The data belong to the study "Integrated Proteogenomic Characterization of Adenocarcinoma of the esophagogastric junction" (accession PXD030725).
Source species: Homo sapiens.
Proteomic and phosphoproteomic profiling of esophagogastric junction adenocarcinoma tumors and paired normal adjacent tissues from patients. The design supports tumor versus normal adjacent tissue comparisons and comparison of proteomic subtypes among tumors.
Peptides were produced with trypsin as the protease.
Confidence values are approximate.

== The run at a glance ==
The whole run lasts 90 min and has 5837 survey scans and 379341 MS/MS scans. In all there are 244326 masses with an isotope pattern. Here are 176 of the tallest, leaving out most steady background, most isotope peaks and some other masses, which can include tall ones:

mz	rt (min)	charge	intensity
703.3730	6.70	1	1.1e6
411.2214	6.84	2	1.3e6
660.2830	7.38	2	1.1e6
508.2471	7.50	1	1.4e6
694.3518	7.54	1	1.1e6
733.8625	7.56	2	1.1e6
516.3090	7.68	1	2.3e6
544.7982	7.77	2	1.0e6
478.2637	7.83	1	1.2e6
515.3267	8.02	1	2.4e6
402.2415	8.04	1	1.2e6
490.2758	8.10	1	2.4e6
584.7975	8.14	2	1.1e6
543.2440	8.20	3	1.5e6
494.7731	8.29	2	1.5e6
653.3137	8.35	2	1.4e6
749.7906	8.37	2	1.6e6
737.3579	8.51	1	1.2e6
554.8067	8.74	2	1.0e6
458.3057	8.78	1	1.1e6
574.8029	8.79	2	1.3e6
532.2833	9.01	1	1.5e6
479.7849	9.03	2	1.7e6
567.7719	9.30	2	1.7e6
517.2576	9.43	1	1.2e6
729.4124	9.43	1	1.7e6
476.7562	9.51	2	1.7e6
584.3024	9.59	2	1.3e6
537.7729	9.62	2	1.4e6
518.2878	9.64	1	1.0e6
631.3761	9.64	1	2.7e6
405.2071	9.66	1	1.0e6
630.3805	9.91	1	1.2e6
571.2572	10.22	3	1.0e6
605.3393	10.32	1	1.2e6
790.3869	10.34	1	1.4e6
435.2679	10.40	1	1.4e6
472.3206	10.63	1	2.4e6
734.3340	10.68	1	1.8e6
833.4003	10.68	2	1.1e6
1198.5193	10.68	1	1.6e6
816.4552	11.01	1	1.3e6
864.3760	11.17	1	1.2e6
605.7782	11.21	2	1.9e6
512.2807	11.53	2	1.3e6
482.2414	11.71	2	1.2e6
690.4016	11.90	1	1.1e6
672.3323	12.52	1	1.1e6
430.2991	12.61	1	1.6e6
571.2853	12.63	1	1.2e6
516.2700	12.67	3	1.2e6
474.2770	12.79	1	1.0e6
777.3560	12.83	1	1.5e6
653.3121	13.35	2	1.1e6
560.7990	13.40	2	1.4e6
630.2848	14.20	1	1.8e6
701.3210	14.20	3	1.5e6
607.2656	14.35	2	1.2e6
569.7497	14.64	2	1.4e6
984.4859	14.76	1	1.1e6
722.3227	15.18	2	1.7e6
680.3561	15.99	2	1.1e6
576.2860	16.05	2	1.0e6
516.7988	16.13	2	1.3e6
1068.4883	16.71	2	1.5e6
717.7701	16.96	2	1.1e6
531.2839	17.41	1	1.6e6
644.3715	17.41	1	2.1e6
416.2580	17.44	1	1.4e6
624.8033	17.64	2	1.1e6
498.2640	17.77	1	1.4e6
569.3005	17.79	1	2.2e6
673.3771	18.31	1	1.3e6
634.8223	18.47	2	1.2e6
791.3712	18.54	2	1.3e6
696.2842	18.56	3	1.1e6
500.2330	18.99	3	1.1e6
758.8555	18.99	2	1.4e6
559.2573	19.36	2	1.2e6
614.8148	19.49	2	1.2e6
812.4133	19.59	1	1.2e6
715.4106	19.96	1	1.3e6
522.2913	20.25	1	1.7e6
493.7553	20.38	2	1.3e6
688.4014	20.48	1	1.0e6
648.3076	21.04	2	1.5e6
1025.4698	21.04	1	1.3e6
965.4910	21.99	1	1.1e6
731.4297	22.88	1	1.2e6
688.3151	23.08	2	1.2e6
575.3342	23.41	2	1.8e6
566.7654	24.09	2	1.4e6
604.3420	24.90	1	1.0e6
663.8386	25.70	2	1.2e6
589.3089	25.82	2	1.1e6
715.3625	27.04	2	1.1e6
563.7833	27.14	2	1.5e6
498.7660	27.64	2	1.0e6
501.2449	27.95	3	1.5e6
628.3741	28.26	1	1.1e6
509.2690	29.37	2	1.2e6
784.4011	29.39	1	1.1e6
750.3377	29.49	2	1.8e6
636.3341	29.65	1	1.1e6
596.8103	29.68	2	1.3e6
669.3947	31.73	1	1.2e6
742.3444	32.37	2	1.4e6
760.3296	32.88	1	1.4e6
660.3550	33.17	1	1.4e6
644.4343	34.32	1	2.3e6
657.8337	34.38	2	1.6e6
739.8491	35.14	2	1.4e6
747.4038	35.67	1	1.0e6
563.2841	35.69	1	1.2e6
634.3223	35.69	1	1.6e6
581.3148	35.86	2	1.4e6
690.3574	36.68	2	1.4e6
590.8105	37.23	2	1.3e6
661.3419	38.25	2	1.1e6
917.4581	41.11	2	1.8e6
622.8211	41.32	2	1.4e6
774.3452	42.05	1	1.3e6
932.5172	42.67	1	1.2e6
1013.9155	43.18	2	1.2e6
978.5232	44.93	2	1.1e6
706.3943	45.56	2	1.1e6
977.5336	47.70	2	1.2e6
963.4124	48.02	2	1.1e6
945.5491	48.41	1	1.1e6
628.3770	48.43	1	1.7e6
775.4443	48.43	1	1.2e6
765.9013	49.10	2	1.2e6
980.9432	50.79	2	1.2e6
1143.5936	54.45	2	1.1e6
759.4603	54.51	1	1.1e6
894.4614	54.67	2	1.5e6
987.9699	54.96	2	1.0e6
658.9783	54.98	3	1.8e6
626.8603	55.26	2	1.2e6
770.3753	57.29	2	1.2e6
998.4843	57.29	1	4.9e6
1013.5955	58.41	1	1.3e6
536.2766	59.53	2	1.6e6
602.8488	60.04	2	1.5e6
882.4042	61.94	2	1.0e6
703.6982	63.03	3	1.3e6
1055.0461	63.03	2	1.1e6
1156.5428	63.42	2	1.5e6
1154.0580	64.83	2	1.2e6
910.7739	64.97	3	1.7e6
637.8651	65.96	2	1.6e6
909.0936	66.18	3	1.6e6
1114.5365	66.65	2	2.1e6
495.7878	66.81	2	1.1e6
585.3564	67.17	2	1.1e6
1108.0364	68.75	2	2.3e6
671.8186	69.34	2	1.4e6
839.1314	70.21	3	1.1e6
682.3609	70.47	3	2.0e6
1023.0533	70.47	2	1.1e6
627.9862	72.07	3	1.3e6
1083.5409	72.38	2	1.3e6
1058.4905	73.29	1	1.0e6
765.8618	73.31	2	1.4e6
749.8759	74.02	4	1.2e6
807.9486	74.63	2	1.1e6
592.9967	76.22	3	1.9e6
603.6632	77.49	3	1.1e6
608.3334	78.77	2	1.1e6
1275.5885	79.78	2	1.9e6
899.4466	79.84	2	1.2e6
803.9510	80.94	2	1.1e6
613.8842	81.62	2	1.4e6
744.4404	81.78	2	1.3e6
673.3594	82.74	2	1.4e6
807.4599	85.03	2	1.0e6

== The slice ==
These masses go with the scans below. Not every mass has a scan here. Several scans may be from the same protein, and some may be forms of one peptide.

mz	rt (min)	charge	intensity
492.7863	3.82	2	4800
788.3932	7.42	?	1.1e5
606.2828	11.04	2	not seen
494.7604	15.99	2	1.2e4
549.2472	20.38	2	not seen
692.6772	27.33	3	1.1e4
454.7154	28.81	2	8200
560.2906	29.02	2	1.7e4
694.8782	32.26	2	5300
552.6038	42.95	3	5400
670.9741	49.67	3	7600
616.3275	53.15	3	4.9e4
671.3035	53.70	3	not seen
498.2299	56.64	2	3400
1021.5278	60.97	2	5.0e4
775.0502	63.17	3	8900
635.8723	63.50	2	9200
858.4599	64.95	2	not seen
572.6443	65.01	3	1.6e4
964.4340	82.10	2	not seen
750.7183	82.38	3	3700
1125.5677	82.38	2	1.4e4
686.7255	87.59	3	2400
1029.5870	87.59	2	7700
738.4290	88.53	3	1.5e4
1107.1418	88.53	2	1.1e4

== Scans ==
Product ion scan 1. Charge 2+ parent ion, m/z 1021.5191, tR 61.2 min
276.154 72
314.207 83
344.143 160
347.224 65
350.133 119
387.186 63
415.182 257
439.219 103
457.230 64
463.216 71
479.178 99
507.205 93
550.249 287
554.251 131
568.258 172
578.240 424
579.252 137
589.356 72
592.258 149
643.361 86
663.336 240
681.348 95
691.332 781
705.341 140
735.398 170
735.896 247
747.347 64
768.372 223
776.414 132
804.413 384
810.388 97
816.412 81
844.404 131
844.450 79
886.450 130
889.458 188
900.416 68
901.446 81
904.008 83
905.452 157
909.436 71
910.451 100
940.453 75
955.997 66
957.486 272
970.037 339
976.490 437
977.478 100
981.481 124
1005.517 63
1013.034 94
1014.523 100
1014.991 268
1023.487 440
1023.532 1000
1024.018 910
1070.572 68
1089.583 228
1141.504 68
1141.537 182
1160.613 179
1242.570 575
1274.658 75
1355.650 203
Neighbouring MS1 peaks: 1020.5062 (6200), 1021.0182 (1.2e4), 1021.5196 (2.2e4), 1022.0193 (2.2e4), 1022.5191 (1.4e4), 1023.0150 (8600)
Best candidate: VEDAFILIC(cam)NVSLEYEK
Assignment confidence: 0.99
Peak labels: y4-H2O at 550.249; b4 at 415.182; y5-H2O at 663.336; y6 at 768.372; y4 at 568.258; b3 at 344.143; y8 at 981.481; y3 at 439.219; y5 at 681.348; b11 at 1274.658; y2 at 276.154; y9 at 1141.504; a4 at 387.186

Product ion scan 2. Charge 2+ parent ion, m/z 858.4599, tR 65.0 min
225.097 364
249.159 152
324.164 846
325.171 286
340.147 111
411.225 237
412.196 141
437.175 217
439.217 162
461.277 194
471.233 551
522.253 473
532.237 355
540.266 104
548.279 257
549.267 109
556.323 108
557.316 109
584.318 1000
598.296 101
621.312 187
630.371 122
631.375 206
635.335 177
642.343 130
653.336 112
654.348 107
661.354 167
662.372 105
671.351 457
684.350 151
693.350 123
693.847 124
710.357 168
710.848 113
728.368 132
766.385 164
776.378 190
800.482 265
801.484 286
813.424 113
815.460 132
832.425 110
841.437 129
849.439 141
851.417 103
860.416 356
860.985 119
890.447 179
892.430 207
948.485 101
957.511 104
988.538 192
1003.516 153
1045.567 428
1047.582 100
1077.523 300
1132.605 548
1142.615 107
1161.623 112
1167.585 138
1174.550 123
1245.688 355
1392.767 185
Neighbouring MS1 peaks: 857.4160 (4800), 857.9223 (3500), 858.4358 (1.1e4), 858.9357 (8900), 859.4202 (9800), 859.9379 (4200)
Best candidate: SHVFLSGMGGLGLEIAK
Assignment confidence: 0.99
Peak labels: b5 at 584.318; b3 at 324.164; b4 at 471.233; y12 at 1132.605; b6 at 671.351; y11 at 1045.567; b2 at 225.097; y13 at 1245.688; y8 at 800.482; y10 at 988.538; y14 at 1392.767; b7-H2O at 710.357; b14-H2O²⁺ at 684.350; precursor-H2O²⁺ at 849.439; b7 at 728.368; b14²⁺ iso1 at 693.847; b14²⁺ at 693.350; y6 at 630.371; b6-H2O at 653.336; a5 at 556.323

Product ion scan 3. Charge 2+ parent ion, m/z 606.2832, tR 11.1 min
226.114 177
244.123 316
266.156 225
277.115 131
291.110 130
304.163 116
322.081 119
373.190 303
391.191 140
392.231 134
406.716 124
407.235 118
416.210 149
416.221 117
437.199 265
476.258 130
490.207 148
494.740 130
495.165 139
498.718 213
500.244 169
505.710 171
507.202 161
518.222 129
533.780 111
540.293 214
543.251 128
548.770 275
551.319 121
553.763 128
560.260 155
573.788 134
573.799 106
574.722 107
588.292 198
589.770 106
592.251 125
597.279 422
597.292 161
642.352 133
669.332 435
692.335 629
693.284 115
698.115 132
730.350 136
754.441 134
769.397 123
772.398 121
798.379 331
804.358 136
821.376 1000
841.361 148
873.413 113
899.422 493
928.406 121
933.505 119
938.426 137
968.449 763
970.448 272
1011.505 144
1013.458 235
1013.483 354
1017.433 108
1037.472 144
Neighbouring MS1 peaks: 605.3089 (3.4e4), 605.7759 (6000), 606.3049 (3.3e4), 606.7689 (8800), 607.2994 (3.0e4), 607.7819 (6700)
Best candidate: DKFESSFSHK
Assignment confidence: 0.99
Peak labels: y7 at 821.376; y8 at 968.449; y6 at 692.335; precursor-H2O²⁺ at 597.279; b3-H2O at 373.190; y9²⁺ at 548.770; b7 at 841.361; b3 at 391.191; y7-NH3 at 804.358; b8 at 928.406

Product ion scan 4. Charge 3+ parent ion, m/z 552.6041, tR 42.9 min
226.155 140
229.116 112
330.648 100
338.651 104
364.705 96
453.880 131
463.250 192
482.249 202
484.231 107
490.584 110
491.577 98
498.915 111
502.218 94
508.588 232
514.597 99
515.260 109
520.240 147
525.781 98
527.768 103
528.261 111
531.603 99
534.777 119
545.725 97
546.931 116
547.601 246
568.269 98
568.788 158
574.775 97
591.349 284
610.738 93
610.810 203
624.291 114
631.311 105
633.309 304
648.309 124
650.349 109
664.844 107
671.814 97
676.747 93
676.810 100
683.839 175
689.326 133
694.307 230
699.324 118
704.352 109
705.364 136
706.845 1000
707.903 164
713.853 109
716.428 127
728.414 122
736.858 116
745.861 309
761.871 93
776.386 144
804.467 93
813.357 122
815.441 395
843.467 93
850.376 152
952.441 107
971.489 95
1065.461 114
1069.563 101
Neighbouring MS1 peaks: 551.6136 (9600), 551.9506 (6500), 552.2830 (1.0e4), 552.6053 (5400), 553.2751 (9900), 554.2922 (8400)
Best candidate: DKFESSFSHKPSLF
Assignment confidence: 0.99
Peak labels: y12²⁺ at 706.845; y7 at 815.441; b13²⁺ at 745.861; y11²⁺ at 633.309; y5 at 591.349; b6 at 694.307; y4 at 463.250; y10²⁺ at 568.788; b4 at 520.240; b12²⁺ at 689.326; y6 at 728.414; b13-H2O²⁺ at 736.858; precursor-NH3³⁺ at 546.931; b9 at 1065.461; b6-H2O²⁺ at 338.651; y6²⁺ at 364.705

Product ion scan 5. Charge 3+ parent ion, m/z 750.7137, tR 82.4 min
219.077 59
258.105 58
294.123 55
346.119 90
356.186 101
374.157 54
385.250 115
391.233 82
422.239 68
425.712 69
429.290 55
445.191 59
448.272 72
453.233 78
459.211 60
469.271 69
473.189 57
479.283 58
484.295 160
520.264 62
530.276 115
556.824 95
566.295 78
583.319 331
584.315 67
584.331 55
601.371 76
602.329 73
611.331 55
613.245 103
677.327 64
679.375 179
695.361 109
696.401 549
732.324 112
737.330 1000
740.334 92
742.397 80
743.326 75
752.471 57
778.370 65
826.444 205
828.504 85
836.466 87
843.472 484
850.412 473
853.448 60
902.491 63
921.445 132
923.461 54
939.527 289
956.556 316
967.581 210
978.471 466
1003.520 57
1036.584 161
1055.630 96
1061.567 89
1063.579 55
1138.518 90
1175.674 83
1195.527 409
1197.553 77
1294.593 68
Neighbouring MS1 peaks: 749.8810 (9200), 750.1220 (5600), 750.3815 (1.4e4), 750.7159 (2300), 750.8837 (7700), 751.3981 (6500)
Best candidate: LQNLNIFLVGC(cam)GAIGC(cam)EMLK
Assignment confidence: 0.99
Peak labels: y6 at 737.330; b6 at 696.401; b7 at 843.472; y7 at 850.412; y9 at 978.471; y11 at 1195.527; b5 at 583.319; b8 at 956.556; b8-NH3 at 939.527; b7-NH3 at 826.444; b6-NH3 at 679.375; y8 at 921.445; b3 at 356.186; b9 at 1055.630; internal GC(cam)GA at 346.119; y10 at 1138.518; y3 at 391.233; b5-NH3 at 566.295; y7²⁺ at 425.712; b4 at 469.271; y12 at 1294.593

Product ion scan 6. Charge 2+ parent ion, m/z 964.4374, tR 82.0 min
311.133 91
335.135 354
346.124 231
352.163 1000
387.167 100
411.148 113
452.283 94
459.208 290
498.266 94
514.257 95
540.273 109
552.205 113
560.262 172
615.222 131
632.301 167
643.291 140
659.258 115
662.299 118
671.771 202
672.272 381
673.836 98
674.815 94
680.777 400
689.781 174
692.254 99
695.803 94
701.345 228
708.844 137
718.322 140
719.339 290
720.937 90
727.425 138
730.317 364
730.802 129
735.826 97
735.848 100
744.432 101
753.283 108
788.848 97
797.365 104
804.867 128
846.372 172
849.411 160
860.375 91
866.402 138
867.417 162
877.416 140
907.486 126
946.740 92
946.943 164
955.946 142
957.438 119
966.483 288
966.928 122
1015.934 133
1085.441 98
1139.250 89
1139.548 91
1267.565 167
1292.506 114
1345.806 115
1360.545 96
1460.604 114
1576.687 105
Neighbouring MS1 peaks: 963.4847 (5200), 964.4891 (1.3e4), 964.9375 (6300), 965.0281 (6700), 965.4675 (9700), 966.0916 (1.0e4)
Best candidate: SEEITTGSAWFSFLESH
Assignment confidence: 0.99
Peak labels: y6 at 719.339; b4 at 459.208; b3 at 346.124; b5 at 560.262; y5 at 632.301; y11 at 1267.565; b6-H2O at 643.291; b7 at 718.322; y7 at 866.402

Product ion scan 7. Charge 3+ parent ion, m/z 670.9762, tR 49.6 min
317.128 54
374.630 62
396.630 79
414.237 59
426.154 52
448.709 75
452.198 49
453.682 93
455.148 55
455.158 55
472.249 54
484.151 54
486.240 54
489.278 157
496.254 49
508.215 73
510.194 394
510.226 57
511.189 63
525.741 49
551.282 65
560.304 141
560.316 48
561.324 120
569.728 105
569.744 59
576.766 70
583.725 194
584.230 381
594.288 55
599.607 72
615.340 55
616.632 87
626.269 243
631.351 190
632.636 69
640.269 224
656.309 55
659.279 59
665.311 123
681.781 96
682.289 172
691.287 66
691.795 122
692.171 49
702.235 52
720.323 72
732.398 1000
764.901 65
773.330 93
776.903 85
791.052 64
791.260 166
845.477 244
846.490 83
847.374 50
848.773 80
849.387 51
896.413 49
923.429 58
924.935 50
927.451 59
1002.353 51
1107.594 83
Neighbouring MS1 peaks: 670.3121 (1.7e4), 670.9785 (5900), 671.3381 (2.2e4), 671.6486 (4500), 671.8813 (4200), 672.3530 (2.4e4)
Best candidate: DDDHNGHIDFITAASNLR
Assignment confidence: 0.99
Peak labels: y7 at 732.398; b9²⁺ at 510.194; y8 at 845.477; b11²⁺ at 640.269; b10²⁺ at 583.725; y6 at 631.351; b12-NH3²⁺ at 682.289; b7 at 791.260; y4 at 489.278; precursor-NH3³⁺ at 665.311; b12-H2O²⁺ at 681.781; y10 at 1107.594; y17³⁺ at 632.636; y14²⁺ at 764.901; y8-H2O²⁺ at 414.237; y4-NH3 at 472.249; b9-NH3 at 1002.353; y5 at 560.316

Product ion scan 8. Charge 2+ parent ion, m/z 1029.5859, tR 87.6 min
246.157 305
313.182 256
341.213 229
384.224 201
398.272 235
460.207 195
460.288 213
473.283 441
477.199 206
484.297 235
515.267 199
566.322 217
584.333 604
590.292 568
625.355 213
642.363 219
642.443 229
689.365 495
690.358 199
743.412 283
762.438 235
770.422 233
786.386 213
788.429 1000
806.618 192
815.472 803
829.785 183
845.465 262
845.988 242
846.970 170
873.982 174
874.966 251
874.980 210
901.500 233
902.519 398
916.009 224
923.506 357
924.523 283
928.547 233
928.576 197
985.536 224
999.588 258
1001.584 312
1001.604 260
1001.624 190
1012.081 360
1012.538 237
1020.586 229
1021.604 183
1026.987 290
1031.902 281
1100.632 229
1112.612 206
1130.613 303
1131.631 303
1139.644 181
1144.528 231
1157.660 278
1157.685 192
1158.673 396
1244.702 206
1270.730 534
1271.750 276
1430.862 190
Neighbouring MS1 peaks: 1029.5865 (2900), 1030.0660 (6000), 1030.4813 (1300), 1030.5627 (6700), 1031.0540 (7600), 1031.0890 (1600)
Best candidate: VLVGGGTGFIGTALTQLLNAR
Assignment confidence: 0.99
Peak labels: b9 at 788.429; y7 at 815.472; b7 at 584.333; y12 at 1270.730; y4 at 473.283; y19²⁺ at 923.506; y2 at 246.157; b13 at 1130.613; y11 at 1157.660; y17²⁺ at 845.465; y9 at 999.588; b9-H2O at 770.422; b10 at 901.500; y8 at 928.547; internal LLN at 341.213; precursor-H2O²⁺ at 1020.586; y10 at 1100.632; b7-H2O at 566.322; b13-H2O at 1112.612; y11-H2O at 1139.644; y18²⁺ at 873.982

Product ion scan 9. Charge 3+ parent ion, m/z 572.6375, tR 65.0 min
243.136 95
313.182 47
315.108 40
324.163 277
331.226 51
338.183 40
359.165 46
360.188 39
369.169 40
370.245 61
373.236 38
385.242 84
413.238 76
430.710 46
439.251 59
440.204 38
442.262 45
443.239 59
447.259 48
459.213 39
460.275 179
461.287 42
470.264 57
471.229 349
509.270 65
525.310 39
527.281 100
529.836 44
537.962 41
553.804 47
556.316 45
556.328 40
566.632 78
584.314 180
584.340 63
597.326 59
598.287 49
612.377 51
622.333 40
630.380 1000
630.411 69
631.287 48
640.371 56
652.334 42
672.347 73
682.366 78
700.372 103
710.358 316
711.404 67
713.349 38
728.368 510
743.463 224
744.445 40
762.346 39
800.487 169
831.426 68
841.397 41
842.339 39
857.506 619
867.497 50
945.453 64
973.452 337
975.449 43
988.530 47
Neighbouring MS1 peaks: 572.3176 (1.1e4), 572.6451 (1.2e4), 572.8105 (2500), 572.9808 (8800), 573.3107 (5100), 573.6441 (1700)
The same neutral mass as scan 2, in a different charge state and at about the same time. Recurring here: that scan's b3, b4, b5, b7, y6, y8 and y10.
Best candidate: SHVFLSGMGGLGLEIAK
Assignment confidence: 0.99
Peak labels: y6 at 630.380; y9 at 857.506; b7 at 728.368; b4 at 471.229; b10 at 973.452; b7-H2O at 710.358; b3 at 324.163; y7 at 743.463; b5 at 584.314; y4 at 460.275; y8 at 800.487; a7 at 700.372; precursor-H2O³⁺ at 566.632; internal LGLE at 413.238; a10 at 945.453; a4 at 443.239; y6-H2O at 612.377; internal VFLS at 447.259; y10 at 988.530; y4-H2O at 442.262; b8-H2O at 841.397; y5-NH3 at 556.328

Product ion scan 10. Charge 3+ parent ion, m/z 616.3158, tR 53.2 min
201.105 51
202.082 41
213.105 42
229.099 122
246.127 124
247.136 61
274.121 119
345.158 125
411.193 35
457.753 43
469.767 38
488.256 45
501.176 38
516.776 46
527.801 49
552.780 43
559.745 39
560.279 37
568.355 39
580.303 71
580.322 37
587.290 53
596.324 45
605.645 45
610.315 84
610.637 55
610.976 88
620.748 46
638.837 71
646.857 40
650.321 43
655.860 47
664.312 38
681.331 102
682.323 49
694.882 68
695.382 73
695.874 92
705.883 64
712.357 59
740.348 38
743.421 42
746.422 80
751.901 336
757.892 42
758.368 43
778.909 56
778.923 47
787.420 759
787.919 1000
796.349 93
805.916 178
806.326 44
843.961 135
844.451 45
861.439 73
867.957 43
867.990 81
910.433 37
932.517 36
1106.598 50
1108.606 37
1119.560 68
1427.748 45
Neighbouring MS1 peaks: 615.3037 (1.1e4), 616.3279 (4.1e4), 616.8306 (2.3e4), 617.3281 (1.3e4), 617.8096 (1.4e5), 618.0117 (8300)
Best candidate: C(cam)LANLRPLLDSGTMGTK
Assignment confidence: 0.99
Peak labels: y15²⁺ iso1 at 787.919; y15²⁺ at 787.420; y14²⁺ at 751.901; y16²⁺ at 843.961; b3 at 345.158; a2 at 246.127; b2 at 274.121; y7 at 681.331; y8 at 796.349; precursor-NH3³⁺ iso1 at 610.976; precursor-H2O³⁺ at 610.315; y13²⁺ iso1 at 695.382; y11 at 1119.560; y13²⁺ at 694.882; y15-NH3²⁺ at 778.909; precursor-NH3³⁺ at 610.637; b8²⁺ at 469.767

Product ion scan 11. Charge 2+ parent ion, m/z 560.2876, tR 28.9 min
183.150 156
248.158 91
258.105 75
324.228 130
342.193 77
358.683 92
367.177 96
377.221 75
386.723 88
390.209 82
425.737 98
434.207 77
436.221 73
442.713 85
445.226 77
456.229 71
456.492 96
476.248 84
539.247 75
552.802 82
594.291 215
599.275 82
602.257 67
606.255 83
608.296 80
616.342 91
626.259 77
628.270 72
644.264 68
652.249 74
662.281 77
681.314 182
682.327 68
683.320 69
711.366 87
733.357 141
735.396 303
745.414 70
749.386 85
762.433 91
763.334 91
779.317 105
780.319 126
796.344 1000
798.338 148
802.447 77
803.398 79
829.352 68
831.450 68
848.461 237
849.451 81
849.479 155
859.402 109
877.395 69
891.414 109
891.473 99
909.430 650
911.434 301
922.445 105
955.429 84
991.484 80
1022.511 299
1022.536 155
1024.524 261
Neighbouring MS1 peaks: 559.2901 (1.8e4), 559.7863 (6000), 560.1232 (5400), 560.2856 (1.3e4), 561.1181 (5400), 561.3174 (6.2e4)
Best candidate: PLLDSGTMGTK
Assignment confidence: 0.99
Peak labels: y8 at 796.344; y9 at 909.430; y10 at 1022.511; y6 at 594.291; y7 at 681.314; a2 at 183.150; b3 at 324.228; y9-H2O at 891.414; y8-NH3 at 779.317; y2 at 248.158; y4 at 436.221

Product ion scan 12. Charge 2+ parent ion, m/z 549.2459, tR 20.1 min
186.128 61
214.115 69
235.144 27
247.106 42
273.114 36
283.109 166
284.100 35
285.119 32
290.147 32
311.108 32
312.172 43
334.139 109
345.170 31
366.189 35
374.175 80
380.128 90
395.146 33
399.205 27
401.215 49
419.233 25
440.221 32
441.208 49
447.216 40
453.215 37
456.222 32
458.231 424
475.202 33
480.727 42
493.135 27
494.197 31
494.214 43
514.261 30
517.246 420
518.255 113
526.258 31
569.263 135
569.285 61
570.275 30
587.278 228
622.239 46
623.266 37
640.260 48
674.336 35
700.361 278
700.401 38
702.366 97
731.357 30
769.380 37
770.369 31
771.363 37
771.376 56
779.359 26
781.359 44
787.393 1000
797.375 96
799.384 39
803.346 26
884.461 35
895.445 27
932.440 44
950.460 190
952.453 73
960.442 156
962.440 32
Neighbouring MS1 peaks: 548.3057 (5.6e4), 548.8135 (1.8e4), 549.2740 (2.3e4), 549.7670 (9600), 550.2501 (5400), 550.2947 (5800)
Best candidate: M(ox)YSIEPADR
Assignment confidence: 0.99
Peak labels: y7 at 787.393; y4 at 458.231; y6 at 700.361; y5 at 587.278; y8 at 950.460; a2 at 283.109; y5-H2O at 569.263; b3-CH4SO at 334.139; b3-H2O at 380.128; y4-NH3 at 441.208; b5 at 640.260; y8-H2O at 932.440; b2-CH4SO at 247.106; y7-H2O at 769.380; y2-NH3 at 273.114; y2 at 290.147; b2 at 311.108; y4-H2O at 440.221; y7-NH3 at 770.369

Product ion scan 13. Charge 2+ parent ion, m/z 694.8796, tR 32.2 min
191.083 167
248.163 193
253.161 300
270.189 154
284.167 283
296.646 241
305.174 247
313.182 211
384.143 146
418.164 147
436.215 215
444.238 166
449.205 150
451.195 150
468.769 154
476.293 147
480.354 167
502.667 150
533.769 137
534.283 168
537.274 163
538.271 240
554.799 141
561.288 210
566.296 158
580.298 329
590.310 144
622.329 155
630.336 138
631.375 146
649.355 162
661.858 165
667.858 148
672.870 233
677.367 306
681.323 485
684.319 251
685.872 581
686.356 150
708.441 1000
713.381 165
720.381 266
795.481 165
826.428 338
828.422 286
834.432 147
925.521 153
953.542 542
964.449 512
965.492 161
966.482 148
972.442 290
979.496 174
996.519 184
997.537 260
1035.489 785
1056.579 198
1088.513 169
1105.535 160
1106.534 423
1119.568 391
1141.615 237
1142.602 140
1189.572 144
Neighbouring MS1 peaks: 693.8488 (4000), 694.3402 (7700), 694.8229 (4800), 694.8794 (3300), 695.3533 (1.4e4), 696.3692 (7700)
Against scan 11, the neutral mass is about 269.18 Da heavier. The peaks in common include that scan's y2, y4 and y7.
Best candidate: LRPLLDSGTMGTK
Assignment confidence: 0.99
Peak labels: b6 at 708.441; precursor-H2O²⁺ at 685.872; b9 at 953.542; y7 at 681.323; y11 at 1119.568; b2-NH3 at 253.161; b11 at 1141.615; y4 at 436.215; y2 at 248.163; b10-NH3²⁺ at 534.283; b7 at 795.481; y5 at 537.274; b2 at 270.189; b9-NH3²⁺ at 468.769; precursor-NH3²⁺ at 686.356

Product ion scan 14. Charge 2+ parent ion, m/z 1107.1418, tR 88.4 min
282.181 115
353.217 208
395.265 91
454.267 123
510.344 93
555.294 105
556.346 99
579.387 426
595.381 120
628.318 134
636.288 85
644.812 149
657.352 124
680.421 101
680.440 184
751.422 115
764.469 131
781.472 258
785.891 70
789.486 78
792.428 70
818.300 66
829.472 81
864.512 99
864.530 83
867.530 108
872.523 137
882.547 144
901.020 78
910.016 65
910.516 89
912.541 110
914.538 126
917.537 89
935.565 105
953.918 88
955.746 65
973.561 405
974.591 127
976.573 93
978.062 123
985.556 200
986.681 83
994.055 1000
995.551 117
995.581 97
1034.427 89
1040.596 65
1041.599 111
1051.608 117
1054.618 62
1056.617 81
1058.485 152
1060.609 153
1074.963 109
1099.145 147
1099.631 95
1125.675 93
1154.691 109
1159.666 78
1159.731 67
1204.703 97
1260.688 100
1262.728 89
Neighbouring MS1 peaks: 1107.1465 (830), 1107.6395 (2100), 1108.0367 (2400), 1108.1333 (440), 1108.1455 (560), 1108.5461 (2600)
Best candidate: IIPAIATTTATVSGLVALEMIK
Assignment confidence: 0.90
Peak labels: y20²⁺ at 994.055; b6 at 579.387; y9 at 973.561; b8 at 781.472; internal PAIA at 353.217; y20-NH3²⁺ at 985.556; b7 at 680.440; y10 at 1060.609; internal PAIAT at 454.267; internal IPA at 282.181; y21-H2O²⁺ at 1041.599; b10-H2O at 935.565; b9-H2O at 864.512; b4 at 395.265; y18²⁺ iso1 at 910.516; y18-H2O²⁺ at 901.020; y11 at 1159.666; y18²⁺ at 910.016; b11 at 1054.618

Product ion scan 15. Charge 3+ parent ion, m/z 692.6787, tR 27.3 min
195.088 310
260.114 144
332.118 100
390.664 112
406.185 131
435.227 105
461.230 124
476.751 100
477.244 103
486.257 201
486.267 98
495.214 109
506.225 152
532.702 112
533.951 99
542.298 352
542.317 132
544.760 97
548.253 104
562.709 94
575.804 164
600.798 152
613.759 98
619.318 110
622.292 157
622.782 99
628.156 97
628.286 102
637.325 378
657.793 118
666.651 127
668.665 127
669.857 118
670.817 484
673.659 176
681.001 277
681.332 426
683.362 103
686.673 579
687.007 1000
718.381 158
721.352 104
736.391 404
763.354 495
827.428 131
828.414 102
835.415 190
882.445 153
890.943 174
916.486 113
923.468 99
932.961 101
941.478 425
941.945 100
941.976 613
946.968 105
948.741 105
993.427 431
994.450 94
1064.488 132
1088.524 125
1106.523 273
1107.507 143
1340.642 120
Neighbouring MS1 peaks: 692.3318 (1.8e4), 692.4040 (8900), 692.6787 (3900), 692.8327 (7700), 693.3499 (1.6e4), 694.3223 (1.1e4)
Best candidate: GHTEVIVPHLTESYNSHR
Assignment confidence: 0.90
Peak labels: precursor-NH3³⁺ at 687.007; y16²⁺ iso1 at 941.976; precursor-H2O³⁺ at 686.673; y6 at 763.354; y11²⁺ at 670.817; y8 at 993.427; y16²⁺ at 941.478; b7 at 736.391; b6 at 637.325; b10²⁺ at 542.298; b2 at 195.088; y9 at 1106.523; y15²⁺ at 890.943; b7-H2O at 718.381; y10²⁺ at 622.292; y15-NH3²⁺ at 882.445; y9-H2O at 1088.524; y11 at 1340.642; b6-H2O at 619.318; y16-NH3²⁺ at 932.961; b9-H2O²⁺ at 476.751; y9-H2O²⁺ at 544.760

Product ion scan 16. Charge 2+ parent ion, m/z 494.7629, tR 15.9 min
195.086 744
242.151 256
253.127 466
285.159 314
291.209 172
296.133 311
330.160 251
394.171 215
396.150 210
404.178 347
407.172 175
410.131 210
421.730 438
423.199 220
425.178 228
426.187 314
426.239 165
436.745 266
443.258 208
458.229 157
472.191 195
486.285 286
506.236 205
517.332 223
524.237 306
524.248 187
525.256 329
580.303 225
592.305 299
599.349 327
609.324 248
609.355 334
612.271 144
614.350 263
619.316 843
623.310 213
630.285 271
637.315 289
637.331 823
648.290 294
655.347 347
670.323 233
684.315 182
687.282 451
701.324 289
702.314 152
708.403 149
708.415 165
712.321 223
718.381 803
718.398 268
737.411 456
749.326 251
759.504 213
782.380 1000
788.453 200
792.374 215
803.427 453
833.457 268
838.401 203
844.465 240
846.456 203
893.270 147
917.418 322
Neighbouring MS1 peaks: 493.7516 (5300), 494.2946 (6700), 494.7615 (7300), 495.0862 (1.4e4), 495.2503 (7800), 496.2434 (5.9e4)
Best candidate: GHTEVIVPH
Assignment confidence: 0.98
Peak labels: b6-H2O at 619.316; b6 at 637.331; b7-H2O at 718.381; b2 at 195.086; y2 at 253.127; b3 at 296.133; b8 at 833.457; b4 at 425.178; b5-H2O at 506.236; b5 at 524.248; b4-H2O at 407.172

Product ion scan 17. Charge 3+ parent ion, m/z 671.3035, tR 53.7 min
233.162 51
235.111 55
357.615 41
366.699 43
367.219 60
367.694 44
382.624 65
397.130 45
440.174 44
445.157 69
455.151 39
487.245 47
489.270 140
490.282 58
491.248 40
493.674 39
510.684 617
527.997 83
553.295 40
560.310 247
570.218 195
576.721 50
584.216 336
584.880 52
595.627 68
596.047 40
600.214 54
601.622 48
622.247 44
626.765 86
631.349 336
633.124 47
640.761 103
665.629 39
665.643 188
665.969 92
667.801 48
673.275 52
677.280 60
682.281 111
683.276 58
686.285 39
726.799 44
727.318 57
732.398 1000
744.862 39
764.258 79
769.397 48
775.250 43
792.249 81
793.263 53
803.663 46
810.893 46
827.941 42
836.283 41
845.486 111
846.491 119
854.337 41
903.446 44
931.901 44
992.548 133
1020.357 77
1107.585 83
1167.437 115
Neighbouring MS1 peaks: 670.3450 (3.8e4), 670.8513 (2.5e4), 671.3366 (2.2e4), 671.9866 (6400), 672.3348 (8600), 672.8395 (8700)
Compared with scan 7, the neutral mass is about 0.98 Da heavier. The peaks in common include scan 7's y4, y5, y6, y7, y8 and y10. Shifted by that mass, divided by the ion's charge: scan 7's b7 to 792.249, b9²⁺ to 510.684, b10²⁺ to 584.216, b11²⁺ to 640.761.
Best candidate: DDDHN(deam)GHIDFITAASNLR
Assignment confidence: 0.80
Peak labels: y7 at 732.398; b9²⁺ at 510.684; b10²⁺ at 584.216; y6 at 631.349; y5 at 560.310; y4 at 489.270; y9 at 992.548; y8 iso1 at 846.491; b10 at 1167.437; b12-H2O²⁺ at 682.281; y8 at 845.486; b11²⁺ at 640.761; y10 at 1107.585; b7 at 792.249; a7 at 764.258; b9 at 1020.357; b13²⁺ at 726.799; y7²⁺ at 366.699; b16-NH3²⁺ at 854.337; precursor-NH3³⁺ at 665.629

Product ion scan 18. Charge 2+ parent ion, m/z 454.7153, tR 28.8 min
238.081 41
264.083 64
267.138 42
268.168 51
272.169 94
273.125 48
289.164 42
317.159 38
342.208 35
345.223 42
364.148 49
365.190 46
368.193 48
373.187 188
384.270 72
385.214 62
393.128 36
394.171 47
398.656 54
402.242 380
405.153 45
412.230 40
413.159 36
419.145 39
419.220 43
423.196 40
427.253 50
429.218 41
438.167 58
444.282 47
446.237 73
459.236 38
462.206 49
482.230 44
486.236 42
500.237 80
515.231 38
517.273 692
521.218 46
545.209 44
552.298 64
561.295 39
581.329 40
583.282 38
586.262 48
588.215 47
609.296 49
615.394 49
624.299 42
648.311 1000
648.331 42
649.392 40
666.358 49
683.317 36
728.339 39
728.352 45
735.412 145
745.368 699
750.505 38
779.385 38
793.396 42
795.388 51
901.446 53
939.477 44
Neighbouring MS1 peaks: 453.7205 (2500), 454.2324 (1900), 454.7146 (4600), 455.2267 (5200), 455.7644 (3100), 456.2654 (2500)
Best candidate: YPMDLGGR
Assignment confidence: 0.99
Peak labels: y6 at 648.311; y7 at 745.368; y5 at 517.273; y4 at 402.242; y7²⁺ at 373.187; y5-NH3 at 500.237; y4-NH3 at 385.214; y3 at 289.164; y7-NH3 at 728.339

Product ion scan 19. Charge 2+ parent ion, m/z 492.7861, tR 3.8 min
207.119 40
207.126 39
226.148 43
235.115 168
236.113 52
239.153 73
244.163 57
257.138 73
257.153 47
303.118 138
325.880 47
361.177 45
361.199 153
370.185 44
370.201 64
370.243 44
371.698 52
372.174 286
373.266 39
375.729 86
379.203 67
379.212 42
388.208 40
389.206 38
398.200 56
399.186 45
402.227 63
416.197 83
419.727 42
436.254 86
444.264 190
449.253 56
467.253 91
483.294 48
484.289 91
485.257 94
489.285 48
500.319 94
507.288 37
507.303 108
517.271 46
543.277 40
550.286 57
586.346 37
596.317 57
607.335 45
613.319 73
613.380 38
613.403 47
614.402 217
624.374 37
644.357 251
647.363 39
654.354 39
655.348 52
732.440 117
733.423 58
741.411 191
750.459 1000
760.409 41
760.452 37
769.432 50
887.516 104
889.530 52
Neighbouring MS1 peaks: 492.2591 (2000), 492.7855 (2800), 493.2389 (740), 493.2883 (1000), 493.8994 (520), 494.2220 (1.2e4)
Best candidate: PHHIQKPK
Assignment confidence: 0.99
Peak labels: y6 at 750.459; b3 at 372.174; b6 at 741.411; y7²⁺ at 444.264; b2 at 235.115; internal HIQK at 507.303; y7 at 887.516; y4 at 500.319; b4 at 485.257; b4-H2O at 467.253; y6²⁺ at 375.729; b5 at 613.319; y6-NH3 at 733.423; y2 at 244.163; y4-NH3 at 483.294; y5 at 613.403; internal IQK at 370.243; b7²⁺ at 419.727; internal HHI at 388.208; a2 at 207.126

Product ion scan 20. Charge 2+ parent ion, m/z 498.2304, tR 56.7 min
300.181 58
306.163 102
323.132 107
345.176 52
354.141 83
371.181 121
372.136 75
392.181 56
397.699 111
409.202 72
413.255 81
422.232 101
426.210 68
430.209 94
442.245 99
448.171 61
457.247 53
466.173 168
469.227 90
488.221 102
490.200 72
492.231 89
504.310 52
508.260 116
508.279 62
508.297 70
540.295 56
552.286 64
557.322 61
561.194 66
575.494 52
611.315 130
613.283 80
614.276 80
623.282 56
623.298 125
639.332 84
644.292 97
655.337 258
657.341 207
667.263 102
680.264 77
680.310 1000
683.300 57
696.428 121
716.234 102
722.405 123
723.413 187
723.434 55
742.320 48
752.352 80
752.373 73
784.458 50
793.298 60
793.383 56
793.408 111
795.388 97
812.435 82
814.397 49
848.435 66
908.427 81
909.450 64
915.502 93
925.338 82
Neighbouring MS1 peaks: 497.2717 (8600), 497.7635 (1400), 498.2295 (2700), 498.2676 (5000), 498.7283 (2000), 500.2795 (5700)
Best candidate: SDIGDWFR
Assignment confidence: 0.99
Peak labels: y5 at 680.310; y4 at 623.298; y3 at 508.260; y6 at 793.408; y7 at 908.427

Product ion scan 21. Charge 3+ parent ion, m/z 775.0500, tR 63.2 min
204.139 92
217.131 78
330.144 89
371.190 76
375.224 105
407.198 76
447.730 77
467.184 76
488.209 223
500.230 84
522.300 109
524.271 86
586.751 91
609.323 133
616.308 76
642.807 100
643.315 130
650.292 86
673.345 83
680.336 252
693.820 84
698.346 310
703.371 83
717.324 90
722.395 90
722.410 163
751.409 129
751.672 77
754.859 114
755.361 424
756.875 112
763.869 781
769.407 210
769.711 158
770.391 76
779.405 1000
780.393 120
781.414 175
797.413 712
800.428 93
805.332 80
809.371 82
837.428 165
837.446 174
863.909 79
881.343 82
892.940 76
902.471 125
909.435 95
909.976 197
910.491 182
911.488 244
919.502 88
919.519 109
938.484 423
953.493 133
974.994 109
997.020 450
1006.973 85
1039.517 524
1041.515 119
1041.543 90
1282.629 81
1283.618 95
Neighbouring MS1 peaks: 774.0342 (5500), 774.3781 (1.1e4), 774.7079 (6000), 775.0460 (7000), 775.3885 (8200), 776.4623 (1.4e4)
Best candidate: VHVTSSSVPFNETTDLSFLDK
Assignment confidence: 0.99
Peak labels: b8-H2O at 779.405; y13²⁺ at 763.869; b8 at 797.413; y9 at 1039.517; y13-NH3²⁺ at 755.361; y8 at 938.484; b7 at 698.346; b7-H2O at 680.336; internal PFNE at 488.209; y7 at 837.428; y6 at 722.410; y5 at 609.323; y13-H2O²⁺ at 754.859; y4 at 522.300; y3 at 375.224; b12²⁺ at 642.807; b10 at 1041.543; y11 at 1282.629; b9²⁺ at 447.730; internal SSVP at 371.190

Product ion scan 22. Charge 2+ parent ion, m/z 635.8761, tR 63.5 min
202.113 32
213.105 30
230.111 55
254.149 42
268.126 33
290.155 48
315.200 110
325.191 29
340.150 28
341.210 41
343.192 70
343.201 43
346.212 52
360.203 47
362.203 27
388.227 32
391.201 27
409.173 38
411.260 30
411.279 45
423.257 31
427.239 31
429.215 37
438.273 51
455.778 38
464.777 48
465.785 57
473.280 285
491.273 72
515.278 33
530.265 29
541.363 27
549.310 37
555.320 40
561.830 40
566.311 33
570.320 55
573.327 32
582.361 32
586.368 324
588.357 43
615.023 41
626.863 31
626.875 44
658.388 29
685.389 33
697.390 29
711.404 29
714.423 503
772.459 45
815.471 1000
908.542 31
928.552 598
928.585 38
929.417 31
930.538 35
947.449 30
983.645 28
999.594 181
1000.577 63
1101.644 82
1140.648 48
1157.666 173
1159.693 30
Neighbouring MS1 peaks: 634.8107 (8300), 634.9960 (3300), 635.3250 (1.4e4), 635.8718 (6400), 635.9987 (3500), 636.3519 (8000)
Against scan 8, the neutral mass is about 787.42 Da lighter. Recurring here: that scan's y4, y7, y8, y9 and y11. Shifted by that mass: scan 8's b13 to 343.201 (b4 here).
Best candidate: IGTALTQLLNAR
Assignment confidence: 0.99
Peak labels: y7 at 815.471; y8 at 928.552; y6 at 714.423; y5 at 586.368; y4 at 473.280; y9 at 999.594; y11 at 1157.666; a4 at 315.200; y11-H2O²⁺ at 570.320; b5-H2O at 438.273; y8²⁺ at 464.777; y11-NH3 at 1140.648; y3 at 360.203; precursor-H2O²⁺ at 626.875; b4 at 343.201; b3-H2O at 254.149; y8-H2O²⁺ at 455.778; b7 at 685.389; b4-H2O at 325.191; y6-NH3 at 697.390

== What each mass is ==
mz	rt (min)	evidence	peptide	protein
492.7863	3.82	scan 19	PHHIQKPK	UBA6
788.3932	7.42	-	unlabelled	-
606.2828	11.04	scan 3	DKFESSFSHK	UBA6
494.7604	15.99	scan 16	GHTEVIVPH	UBA6
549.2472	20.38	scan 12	M(ox)YSIEPADR	UBA6
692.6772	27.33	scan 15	GHTEVIVPHLTESYNSHR	UBA6
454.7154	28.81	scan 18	YPMDLGGR	DERL1
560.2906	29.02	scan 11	PLLDSGTMGTK	UBA6
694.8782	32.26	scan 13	LRPLLDSGTMGTK	UBA6
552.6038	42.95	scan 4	DKFESSFSHKPSLF	UBA6
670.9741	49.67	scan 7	DDDHNGHIDFITAASNLR	UBA6
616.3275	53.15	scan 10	C(cam)LANLRPLLDSGTMGTK	UBA6
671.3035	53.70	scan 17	DDDHN(deam)GHIDFITAASNLR (uncertain)	UBA6, if the peptide is right
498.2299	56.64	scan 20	SDIGDWFR	DERL1
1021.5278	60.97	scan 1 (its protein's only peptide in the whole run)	VEDAFILIC(cam)NVSLEYEK	CCT6B (rests on one peptide)
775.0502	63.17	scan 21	VHVTSSSVPFNETTDLSFLDK	UBA6
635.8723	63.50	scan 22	IGTALTQLLNAR	SDR39U1
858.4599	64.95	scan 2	SHVFLSGMGGLGLEIAK	UBA6
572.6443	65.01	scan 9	SHVFLSGMGGLGLEIAK	UBA6
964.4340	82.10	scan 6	SEEITTGSAWFSFLESH	PEA15
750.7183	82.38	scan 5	LQNLNIFLVGC(cam)GAIGC(cam)EMLK	UBA6
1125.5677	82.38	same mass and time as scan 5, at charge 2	LQNLNIFLVGC(cam)GAIGC(cam)EMLK	UBA6
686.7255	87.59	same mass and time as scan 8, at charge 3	VLVGGGTGFIGTALTQLLNAR	SDR39U1
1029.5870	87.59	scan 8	VLVGGGTGFIGTALTQLLNAR	SDR39U1
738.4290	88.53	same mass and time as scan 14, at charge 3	IIPAIATTTATVSGLVALEMIK	UBA6
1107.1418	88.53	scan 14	IIPAIATTTATVSGLVALEMIK	UBA6

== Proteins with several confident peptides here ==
- Scans 2, 3, 4, 5, 7, 9, 10, 11, 12, 13, 14, 15, 16, 19 and 21: 14 peptides of Ubiquitin-like modifier-activating enzyme 6 (UBA6, A0AVT1). These scans cover residues 62-78, 133-153, 458-477, 514-521, 581-615, 643-656, 852-869, 872-880 and 890-911 of its 1052 residues. Scan 17 may belong here too.
- Scans 8 and 22: 2 peptides of Epimerase family protein SDR39U1 (SDR39U1, Q9NRG7). These scans cover residues 3-23 of its 293 residues.
- Scans 18 and 20: 2 peptides of Derlin-1 (DERL1, Q9BUN8). These scans cover residues 2-9 and 190-197 of its 251 residues.